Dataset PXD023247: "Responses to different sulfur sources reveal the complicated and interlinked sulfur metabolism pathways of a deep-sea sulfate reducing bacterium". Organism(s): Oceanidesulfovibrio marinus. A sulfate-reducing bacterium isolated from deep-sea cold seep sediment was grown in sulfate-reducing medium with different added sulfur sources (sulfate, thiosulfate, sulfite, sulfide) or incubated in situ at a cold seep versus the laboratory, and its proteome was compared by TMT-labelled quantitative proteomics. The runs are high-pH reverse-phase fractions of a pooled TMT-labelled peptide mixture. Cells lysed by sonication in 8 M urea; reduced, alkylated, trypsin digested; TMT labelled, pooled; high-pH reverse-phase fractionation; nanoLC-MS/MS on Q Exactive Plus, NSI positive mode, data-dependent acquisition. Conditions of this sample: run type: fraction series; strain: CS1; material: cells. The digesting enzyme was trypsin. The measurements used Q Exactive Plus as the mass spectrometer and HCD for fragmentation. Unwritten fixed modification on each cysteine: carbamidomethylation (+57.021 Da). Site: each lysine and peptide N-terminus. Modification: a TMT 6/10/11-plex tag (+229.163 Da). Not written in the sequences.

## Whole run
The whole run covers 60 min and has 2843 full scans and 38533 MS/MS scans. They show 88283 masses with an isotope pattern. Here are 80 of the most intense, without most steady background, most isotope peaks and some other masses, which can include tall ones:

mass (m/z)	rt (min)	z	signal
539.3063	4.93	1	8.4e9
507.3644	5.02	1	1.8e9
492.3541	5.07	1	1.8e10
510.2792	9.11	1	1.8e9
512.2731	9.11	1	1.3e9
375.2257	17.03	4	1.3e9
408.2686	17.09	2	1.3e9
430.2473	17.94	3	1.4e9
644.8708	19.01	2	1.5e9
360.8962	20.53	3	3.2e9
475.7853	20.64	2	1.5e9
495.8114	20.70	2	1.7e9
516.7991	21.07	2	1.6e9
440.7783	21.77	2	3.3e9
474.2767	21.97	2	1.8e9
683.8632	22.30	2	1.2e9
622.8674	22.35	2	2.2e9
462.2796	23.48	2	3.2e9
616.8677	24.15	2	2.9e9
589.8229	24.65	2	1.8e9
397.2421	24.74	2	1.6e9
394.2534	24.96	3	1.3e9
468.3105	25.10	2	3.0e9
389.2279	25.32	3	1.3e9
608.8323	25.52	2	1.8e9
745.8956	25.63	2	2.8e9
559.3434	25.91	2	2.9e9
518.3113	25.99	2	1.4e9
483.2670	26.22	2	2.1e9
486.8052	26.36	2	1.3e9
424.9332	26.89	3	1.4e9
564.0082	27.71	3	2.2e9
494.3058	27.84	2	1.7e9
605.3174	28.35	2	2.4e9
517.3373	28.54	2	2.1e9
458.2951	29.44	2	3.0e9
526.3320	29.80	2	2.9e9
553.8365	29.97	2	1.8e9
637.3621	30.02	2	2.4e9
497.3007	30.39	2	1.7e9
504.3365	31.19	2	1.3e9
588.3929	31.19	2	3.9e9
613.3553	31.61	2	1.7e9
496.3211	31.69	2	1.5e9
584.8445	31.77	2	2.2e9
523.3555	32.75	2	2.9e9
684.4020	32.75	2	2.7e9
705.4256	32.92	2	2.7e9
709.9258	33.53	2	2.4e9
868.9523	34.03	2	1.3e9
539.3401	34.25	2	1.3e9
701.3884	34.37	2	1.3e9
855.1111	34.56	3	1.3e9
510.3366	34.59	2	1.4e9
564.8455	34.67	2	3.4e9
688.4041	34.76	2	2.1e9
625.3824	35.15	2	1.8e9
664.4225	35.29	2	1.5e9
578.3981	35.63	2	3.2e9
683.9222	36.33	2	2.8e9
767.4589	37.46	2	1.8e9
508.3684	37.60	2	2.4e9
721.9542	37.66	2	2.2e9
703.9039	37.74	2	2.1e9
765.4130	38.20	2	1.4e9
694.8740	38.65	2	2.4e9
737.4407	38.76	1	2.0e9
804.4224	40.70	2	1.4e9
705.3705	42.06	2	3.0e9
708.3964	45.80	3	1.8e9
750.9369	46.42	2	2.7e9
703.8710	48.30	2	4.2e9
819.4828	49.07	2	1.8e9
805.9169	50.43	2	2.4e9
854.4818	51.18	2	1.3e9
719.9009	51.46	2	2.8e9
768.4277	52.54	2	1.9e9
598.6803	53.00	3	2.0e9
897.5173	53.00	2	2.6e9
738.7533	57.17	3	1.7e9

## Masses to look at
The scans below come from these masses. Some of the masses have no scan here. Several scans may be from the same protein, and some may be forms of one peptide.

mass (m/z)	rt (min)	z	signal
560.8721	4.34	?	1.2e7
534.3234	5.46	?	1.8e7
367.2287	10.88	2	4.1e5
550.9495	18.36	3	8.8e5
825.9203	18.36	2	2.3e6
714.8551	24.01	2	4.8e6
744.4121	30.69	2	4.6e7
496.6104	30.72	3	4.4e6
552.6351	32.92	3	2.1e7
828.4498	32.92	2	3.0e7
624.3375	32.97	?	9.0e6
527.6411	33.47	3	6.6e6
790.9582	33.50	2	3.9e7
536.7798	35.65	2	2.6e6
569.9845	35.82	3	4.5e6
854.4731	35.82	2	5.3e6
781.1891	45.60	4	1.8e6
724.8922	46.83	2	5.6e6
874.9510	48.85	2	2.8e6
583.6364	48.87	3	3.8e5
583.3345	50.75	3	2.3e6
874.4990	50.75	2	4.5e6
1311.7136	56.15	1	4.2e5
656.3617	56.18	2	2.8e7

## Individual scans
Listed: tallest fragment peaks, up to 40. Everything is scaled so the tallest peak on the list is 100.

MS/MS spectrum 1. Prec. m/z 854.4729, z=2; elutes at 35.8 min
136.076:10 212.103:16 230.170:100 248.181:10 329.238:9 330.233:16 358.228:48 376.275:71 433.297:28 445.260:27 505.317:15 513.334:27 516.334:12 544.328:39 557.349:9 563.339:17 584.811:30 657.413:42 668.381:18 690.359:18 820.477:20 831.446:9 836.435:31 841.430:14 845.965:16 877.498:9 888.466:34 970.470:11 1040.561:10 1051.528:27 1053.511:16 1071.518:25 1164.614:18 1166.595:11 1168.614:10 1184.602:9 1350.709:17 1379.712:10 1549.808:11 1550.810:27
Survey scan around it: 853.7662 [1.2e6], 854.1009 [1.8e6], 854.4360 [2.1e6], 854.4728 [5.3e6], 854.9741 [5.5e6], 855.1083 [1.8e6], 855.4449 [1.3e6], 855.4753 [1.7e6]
Best hit: QSVLYGYYEK
Confidence: confident, 99%
Explained peaks: Imm-Y 136.076 | tag ion 230.170 | a(1) 330.233 | b(1) 358.228 | y(1) 376.275 | b(2) 445.260 | y(2) 505.317 | a(3) 516.334 | b(3) 544.328 | b(4) 657.413 | y(3) 668.381 | b(5) 820.477 | y(4) 831.446 | precursor-NH3^2 845.965 | b(6) 877.498 | y(5) 888.466 | b(7) 1040.561 | y(6) 1051.528 | y(7) 1164.614 | y(9) 1350.709
Probable co-eluting peptide: YAVYDETIPNPTDENVHK (3+, m/z 855.11): y(2) 513.334 | b(3) 563.339 | b(5) 841.430 | b(6) 970.470 | b(7) 1071.518 | y(8) 1168.614 | b(8) 1184.602 | y(10) 1379.712

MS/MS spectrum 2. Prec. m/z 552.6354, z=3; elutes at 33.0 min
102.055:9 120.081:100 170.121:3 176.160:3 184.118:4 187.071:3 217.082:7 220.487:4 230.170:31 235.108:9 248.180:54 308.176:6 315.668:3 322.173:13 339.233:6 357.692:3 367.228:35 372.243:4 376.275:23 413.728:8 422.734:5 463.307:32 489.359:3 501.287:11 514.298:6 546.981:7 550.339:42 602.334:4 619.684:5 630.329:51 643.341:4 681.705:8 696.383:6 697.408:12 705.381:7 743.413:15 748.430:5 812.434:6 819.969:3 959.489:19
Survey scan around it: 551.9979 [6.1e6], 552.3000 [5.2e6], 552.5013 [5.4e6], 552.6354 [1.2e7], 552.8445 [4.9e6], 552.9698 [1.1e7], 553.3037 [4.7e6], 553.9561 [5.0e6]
Best hit: AAEEITDFSSK
Confidence: confident, 99%
Explained peaks: Imm-E 102.055 | Imm-F 120.081 | TD internal 217.082 | tag ion 230.170 | FS internal 235.108 | b(2) 372.243 | y(1) 376.275 | y(2) 463.307 | b(3) 501.287 | y(3) 550.339 | a(4) 602.334 | b(4) 630.329 | y(4) 697.408 | b(5) 743.413 | y(5) 812.434 | b(7) 959.489

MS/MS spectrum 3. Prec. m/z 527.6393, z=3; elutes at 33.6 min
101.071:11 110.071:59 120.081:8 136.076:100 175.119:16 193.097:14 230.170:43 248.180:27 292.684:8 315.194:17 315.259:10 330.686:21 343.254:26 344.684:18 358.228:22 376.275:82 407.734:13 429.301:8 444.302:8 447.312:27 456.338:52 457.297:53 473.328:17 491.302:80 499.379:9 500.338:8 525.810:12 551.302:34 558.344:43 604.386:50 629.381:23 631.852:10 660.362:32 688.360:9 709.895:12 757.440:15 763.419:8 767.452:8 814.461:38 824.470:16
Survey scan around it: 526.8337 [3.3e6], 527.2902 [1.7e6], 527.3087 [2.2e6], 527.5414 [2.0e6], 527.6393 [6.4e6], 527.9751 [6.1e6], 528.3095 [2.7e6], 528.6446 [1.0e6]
Best hit: LTNAQGYLDK
Confidence: confident, 99%
Explained peaks: Imm-Q 101.071 | Imm-Y 136.076 | tag ion 230.170 | a(1) 315.259 | b(1) 343.254 | y(1) 376.275 | b(2) 444.302 | y(2) 491.302 | b(3) 558.344 | y(3) 604.386 | b(4) 629.381 | b(5) 757.440 | y(4) 767.452 | b(6) 814.461 | y(5) 824.470

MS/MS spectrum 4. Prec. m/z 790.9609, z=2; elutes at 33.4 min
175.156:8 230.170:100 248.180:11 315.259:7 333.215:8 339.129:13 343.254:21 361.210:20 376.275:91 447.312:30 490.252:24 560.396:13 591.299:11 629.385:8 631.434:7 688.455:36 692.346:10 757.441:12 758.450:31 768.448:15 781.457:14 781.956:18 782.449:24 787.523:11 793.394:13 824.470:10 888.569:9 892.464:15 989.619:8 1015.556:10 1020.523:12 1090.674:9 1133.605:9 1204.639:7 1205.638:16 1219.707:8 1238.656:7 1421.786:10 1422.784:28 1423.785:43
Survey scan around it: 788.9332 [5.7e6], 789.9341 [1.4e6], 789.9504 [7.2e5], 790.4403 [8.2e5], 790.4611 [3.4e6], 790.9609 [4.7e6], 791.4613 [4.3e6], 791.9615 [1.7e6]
Best hit: METTTVGALAK at M+1
Confidence: fairly confident, 90%
Explained peaks: tag ion 230.170 | a(1) 333.215 | b(1) 361.210 | y(1) 376.275 | y(2) 447.312 | b(2) 490.252 | y(3) 560.396 | b(3) 591.299 | y(4) 631.434 | y(5) 688.455 | b(4) 692.346 | precursor-H2O^2 781.457 | precursor-H2O^2 13C 781.956 | y(6) 787.523 | b(5) 793.394 | y(7) 888.569 | b(6) 892.464 | y(8) 989.619 | b(8) 1020.523 | y(9) 1090.674 | b(9) 1133.605 | b(10) 1204.639 | b(10) 13C 1205.638 | y(10) 1219.707

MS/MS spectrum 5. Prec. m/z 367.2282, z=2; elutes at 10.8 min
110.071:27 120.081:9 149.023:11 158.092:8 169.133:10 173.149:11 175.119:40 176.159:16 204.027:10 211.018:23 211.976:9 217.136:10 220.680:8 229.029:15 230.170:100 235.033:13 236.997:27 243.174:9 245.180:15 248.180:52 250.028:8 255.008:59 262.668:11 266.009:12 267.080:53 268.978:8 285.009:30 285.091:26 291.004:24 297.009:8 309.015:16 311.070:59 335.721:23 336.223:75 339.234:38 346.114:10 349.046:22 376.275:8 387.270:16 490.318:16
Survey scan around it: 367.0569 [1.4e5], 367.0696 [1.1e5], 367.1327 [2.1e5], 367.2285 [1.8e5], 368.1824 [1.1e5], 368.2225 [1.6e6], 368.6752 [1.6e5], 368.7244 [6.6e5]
Best hit: no peptide assigned

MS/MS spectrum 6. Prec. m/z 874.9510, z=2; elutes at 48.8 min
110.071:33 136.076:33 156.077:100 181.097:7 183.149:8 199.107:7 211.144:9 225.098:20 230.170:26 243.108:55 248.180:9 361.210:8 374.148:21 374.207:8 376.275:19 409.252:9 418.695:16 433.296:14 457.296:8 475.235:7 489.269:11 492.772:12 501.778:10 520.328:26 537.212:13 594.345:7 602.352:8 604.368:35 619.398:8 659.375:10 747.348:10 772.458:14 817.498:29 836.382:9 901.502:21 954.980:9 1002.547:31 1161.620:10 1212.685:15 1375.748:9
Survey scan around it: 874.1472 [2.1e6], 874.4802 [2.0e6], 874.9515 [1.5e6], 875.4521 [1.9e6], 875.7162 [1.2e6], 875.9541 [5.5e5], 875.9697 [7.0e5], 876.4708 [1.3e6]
Best hit: MQLGIETPLYMSH
Confidence: confident, 99%
Explained peaks: Imm-H 110.071 | Imm-Y 136.076 | y(1) 156.077 | TP-H2O internal 181.097 | PL-CO internal 183.149 | TP internal 199.107 | PL internal 211.144 | y(2)-H2O 225.098 | tag ion 230.170 | y(2) 243.108 | b(1) 361.210 | y(3) 374.148 | PLY internal 374.207 | b(2) 489.269 | y(4) 537.212 | b(3) 602.352 | b(4) 659.375 | y(6) 747.348 | b(5) 772.458 | b(6) 901.502 | b(7) 1002.547 | b(9) 1212.685 | b(10) 1375.748

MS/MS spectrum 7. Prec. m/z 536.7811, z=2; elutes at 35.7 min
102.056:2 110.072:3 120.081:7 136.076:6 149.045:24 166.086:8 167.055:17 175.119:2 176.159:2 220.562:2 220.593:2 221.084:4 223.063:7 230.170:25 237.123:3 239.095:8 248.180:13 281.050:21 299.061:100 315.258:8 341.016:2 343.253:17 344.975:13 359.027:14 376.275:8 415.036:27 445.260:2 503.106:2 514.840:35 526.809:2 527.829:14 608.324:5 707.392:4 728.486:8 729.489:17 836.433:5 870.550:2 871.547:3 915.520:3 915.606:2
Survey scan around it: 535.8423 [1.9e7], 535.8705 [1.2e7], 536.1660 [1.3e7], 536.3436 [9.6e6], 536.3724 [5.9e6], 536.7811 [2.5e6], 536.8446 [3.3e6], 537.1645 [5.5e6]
Best hit: QSYVEAF
Confidence: leaning, 80%
Explained peaks: Imm-E 102.056 | Imm-F 120.081 | Imm-Y 136.076 | y(1) 166.086 | tag ion 230.170 | y(2) 237.123 | b(2) 445.260 | b(3) 608.324 | b(4) 707.392 | b(5) 836.433

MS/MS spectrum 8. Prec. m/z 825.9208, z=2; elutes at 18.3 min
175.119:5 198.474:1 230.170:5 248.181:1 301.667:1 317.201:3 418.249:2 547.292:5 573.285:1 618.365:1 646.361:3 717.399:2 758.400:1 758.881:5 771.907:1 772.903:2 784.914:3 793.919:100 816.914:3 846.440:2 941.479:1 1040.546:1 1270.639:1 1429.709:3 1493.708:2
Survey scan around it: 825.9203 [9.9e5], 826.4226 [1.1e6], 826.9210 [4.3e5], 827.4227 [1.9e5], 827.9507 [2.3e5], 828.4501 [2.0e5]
Best hit: STEVAENAGGM[Oxidation]LAR
Confidence: confident, 99%
Explained peaks: y(1) 175.119 | tag ion 230.170 | b(1) 317.201 | b(2) 418.249 | b(3) 547.292 | a(4) 618.365 | b(4) 646.361 | b(5) 717.399 | precursor-CH4SO^2 793.919 | precursor-H2O^2 816.914 | b(6) 846.440 | y(10)-CH4SO 941.479 | y(11)-CH4SO 1040.546 | y(13)-CH4SO 1270.639

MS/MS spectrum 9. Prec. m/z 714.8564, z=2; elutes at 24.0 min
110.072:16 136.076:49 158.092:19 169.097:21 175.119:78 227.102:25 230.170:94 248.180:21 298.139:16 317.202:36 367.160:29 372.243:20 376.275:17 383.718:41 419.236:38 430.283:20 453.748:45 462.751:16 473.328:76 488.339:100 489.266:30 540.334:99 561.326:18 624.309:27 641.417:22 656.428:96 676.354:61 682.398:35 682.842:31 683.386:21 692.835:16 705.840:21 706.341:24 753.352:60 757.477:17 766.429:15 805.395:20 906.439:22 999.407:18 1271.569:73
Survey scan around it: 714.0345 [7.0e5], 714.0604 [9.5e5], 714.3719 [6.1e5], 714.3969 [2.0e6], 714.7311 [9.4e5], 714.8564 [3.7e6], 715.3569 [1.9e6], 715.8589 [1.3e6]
Best hit: SIMDETYNAR
Confidence: confident, 99%
Explained peaks: Imm-Y 136.076 | y(1)-NH3 158.092 | y(1) 175.119 | tag ion 230.170 | b(1) 317.202 | b(2) 430.283 | b(3) 561.326 | y(5) 624.309 | b(4) 676.354 | precursor-H2O^2 705.840 | precursor-NH3^2 706.341 | y(6) 753.352 | b(5) 805.395 | b(6) 906.439

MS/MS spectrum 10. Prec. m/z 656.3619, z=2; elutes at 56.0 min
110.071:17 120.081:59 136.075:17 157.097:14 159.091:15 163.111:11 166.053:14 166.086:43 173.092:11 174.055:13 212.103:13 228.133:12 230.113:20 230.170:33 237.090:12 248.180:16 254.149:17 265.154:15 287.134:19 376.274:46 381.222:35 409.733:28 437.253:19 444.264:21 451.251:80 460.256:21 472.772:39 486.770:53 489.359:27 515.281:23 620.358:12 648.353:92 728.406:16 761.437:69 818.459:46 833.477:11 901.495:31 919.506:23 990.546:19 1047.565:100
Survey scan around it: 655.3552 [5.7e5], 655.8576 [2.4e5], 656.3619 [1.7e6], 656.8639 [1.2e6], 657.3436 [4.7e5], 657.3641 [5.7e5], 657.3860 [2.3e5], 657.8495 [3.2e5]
Best hit: VDGFIGTAGVF
Confidence: confident, 99%
Explained peaks: Imm-F 120.081 | GV internal 157.097 | y(1) 166.086 | TA internal 173.092 | GTA-H2O internal 212.103 | AGV internal 228.133 | GTA internal 230.113 | tag ion 230.170 | y(2) 265.154 | GTAG internal 287.134 | b(2) 444.264 | a(4) 620.358 | b(4) 648.353 | b(5) 761.437 | b(6) 818.459 | b(7)-H2O 901.495 | b(7) 919.506 | b(8) 990.546 | b(9) 1047.565

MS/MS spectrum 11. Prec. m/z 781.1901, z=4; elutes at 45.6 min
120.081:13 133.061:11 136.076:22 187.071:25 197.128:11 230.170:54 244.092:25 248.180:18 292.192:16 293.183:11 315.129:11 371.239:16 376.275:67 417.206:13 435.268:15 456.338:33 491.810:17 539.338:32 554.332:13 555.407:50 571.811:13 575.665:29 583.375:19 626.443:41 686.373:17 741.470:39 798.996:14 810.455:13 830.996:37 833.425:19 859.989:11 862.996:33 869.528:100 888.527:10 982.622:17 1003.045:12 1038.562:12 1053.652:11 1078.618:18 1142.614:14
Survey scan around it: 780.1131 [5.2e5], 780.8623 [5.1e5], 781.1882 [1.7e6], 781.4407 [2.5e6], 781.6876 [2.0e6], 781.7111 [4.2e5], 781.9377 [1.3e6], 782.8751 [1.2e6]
Best hit: LIVADQIADDNPQKPVLM[Oxidation]M[Oxidation]YK
Confidence: confident, 99%
Explained peaks: Imm-Y 136.076 | AD internal 187.071 | PV internal 197.128 | tag ion 230.170 | DQ internal 244.092 | ADQ internal 315.129 | y(1) 376.275 | y(4)^2 417.206 | b(2) 456.338 | y(2) 539.338 | b(3) 555.407 | y(7)^2 571.811 | y(10)^3 575.665 | PQK internal 583.375 | b(4) 626.443 | y(3) 686.373 | b(5) 741.470 | y(10)-CH4SO^2 830.996 | y(10)^2 862.996 | b(6) 869.528 | b(7) 982.622 | b(8) 1053.652 | y(7)-CH4SO 1078.618 | y(7) 1142.614

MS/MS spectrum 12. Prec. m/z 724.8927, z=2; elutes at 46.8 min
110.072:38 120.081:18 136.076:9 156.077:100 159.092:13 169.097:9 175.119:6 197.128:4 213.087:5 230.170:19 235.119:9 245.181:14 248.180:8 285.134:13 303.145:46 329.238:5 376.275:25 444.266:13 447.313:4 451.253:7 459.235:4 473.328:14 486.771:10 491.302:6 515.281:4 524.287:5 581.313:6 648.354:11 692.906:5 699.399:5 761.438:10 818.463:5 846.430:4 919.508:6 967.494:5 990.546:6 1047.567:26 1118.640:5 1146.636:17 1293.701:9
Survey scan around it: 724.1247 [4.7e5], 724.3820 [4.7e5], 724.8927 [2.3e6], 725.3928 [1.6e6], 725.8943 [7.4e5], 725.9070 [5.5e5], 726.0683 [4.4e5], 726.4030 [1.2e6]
Relative to scan 10, this peptide measures about 137.06 Da heavier. Shared peaks include scan 10's b(2), b(4), b(5), b(6), b(7), b(8) and b(9). Shifted by that mass: that scan's y(1) to 303.145 (y(2) here).
Best hit: VDGFIGTAGVFH
Confidence: confident, 99%
Explained peaks: Imm-H 110.072 | Imm-F 120.081 | y(1) 156.077 | tag ion 230.170 | y(2)-H2O 285.134 | y(2) 303.145 | b(1) 329.238 | b(2) 444.266 | y(4) 459.235 | b(4) 648.354 | b(5) 761.438 | b(6) 818.463 | b(7) 919.508 | b(8) 990.546 | b(9) 1047.567 | a(10) 1118.640 | b(10) 1146.636 | b(11) 1293.701

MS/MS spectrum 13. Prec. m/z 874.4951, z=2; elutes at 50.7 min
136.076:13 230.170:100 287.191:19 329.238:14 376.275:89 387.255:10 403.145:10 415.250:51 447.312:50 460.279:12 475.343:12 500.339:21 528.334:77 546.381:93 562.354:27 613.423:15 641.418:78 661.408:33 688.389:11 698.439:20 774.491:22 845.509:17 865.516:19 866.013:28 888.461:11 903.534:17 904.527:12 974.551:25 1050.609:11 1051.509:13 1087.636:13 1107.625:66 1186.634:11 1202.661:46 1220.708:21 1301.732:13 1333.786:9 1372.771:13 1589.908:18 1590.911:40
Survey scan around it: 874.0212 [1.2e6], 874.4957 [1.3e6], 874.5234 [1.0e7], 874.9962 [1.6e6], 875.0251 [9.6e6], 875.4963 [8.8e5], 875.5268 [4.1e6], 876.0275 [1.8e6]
Best hit: VMVEIVNGDWK
Confidence: leaning, 70%
Explained peaks: tag ion 230.170 | b(1) 329.238 | y(1) 376.275 | b(2) 460.279 | y(2) 562.354 | b(4) 688.389 | b(9) 1186.634

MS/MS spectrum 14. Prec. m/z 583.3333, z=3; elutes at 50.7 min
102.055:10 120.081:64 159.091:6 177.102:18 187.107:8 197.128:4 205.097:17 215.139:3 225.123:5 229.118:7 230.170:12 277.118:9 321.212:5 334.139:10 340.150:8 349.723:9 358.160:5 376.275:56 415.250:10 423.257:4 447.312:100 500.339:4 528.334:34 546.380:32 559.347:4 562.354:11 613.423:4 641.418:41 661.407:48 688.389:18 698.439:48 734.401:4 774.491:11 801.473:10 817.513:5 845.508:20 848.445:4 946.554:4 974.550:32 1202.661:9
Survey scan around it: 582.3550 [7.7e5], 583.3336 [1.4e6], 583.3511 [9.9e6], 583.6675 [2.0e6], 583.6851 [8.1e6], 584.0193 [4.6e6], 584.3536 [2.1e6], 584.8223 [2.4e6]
Best hit: VMVEIVNGDWK
Confidence: confident, 99%
Explained peaks: Imm-E 102.055 | Imm-W 159.091 | tag ion 230.170 | y(1) 376.275 | b(3) 559.347 | y(2) 562.354 | b(4) 688.389 | y(4) 734.401 | b(5) 801.473 | y(5) 848.445

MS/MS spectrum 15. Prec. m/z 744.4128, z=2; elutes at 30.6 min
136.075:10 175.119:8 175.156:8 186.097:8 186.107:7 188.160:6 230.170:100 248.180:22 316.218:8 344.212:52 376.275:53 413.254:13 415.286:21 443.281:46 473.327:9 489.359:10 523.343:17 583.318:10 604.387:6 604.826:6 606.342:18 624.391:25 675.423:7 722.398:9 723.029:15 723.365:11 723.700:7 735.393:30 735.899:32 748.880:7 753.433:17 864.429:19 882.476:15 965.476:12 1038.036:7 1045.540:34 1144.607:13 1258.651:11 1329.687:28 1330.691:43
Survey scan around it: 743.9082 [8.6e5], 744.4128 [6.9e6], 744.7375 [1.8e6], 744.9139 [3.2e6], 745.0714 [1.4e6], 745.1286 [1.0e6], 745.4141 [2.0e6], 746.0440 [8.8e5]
Best hit: NVYEETFK
Confidence: confident, 99%
Explained peaks: Imm-Y 136.075 | tag ion 230.170 | a(1) 316.218 | b(1) 344.212 | y(1) 376.275 | a(2) 415.286 | b(2) 443.281 | y(2) 523.343 | b(3) 606.342 | y(3) 624.391 | b(4) 735.393 | precursor-NH3^2 735.899 | y(4) 753.433 | b(5) 864.429 | y(5) 882.476 | b(6) 965.476 | y(6) 1045.540 | y(7) 1144.607

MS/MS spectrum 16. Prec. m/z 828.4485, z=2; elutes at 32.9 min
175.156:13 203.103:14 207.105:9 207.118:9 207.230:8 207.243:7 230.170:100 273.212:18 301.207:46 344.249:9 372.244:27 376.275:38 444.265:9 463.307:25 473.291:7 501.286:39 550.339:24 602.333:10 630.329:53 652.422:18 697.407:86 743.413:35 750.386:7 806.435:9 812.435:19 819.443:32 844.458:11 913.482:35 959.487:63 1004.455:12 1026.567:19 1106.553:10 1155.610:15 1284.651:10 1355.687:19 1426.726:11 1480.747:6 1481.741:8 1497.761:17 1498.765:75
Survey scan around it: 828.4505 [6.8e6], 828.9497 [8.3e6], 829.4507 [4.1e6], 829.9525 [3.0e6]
Same neutral mass as scan 2, in a different charge state and at about the same time. Recurring here: scan 2's b(4), b(5), b(7), y(1), y(2), y(3), y(4) and y(5).
Best hit: AAEEITDFSSK
Confidence: confident, 99%
Explained peaks: tag ion 230.170 | a(1) 273.212 | b(1) 301.207 | a(2) 344.249 | b(2) 372.244 | y(1) 376.275 | y(2) 463.307 | a(3) 473.291 | b(3) 501.286 | y(3) 550.339 | a(4) 602.333 | b(4) 630.329 | y(4) 697.407 | b(5) 743.413 | y(5) 812.435 | precursor-H2O^2 819.443 | b(6) 844.458 | y(6) 913.482 | b(7) 959.487 | y(7) 1026.567 | b(8) 1106.553 | y(8) 1155.610 | y(9) 1284.651 | y(10) 1355.687

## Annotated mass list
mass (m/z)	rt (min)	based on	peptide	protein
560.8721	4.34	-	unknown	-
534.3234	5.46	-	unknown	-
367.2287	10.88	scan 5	unknown	-
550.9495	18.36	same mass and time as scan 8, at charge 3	STEVAENAGGM[Oxidation]LAR	HAMP domain-containing protein (A0ABX6NGG2)
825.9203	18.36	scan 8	STEVAENAGGM[Oxidation]LAR	HAMP domain-containing protein (A0ABX6NGG2)
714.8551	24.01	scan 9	SIMDETYNAR	HAMP domain-containing protein (A0ABX6NGG2)
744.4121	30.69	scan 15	NVYEETFK	ABC transporter substrate-binding protein (A0ABX6NF42)
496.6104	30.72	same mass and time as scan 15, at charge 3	NVYEETFK	ABC transporter substrate-binding protein (A0ABX6NF42)
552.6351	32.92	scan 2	AAEEITDFSSK	HAMP domain-containing protein (A0ABX6NGG2)
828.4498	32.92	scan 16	AAEEITDFSSK	HAMP domain-containing protein (A0ABX6NGG2)
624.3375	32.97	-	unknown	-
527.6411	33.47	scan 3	LTNAQGYLDK	HAMP domain-containing protein (A0ABX6NGG2)
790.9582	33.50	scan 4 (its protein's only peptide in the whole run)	METTTVGALAK at M+1	HEAT repeat domain-containing protein (A0A6P1ZER3) (rests on one peptide)
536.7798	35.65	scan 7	QSYVEAF (uncertain)	DUF853 family protein (A0ABX6NJV7), if the peptide is right
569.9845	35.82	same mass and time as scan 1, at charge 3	QSVLYGYYEK	DUF853 family protein (A0ABX6NJV7)
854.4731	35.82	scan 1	QSVLYGYYEK	DUF853 family protein (A0ABX6NJV7)
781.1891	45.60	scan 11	LIVADQIADDNPQKPVLM[Oxidation]M[Oxidation]YK	ABC transporter substrate-binding protein (A0ABX6NF42)
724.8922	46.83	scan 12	VDGFIGTAGVFH	ABC transporter substrate-binding protein (A0ABX6NF42)
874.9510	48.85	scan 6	MQLGIETPLYMSH	ABC transporter substrate-binding protein (A0ABX6NF42)
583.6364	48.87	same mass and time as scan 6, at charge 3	MQLGIETPLYMSH	ABC transporter substrate-binding protein (A0ABX6NF42)
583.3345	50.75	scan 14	VMVEIVNGDWK	ABC transporter substrate-binding protein (A0ABX6NF42)
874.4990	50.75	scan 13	VMVEIVNGDWK (uncertain)	ABC transporter substrate-binding protein (A0ABX6NF42), if the peptide is right
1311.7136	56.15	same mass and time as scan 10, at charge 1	VDGFIGTAGVF	ABC transporter substrate-binding protein (A0ABX6NF42)
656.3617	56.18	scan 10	VDGFIGTAGVF	ABC transporter substrate-binding protein (A0ABX6NF42)

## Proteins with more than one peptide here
- Scans 2, 3, 8, 9 and 16: 4 peptides of HAMP domain-containing protein (E8L03_12590, A0ABX6NGG2). These scans cover residues 48-57, 204-213 and 546-570 of its 704 residues.
- Scans 6, 10, 11, 12, 14 and 15: 6 peptides of ABC transporter substrate-binding protein (E8L03_09810, A0ABX6NF42). These scans cover residues 241-253, 278-306, 346-357 and 372-382 of its 385 residues. Scan 13 may belong here too.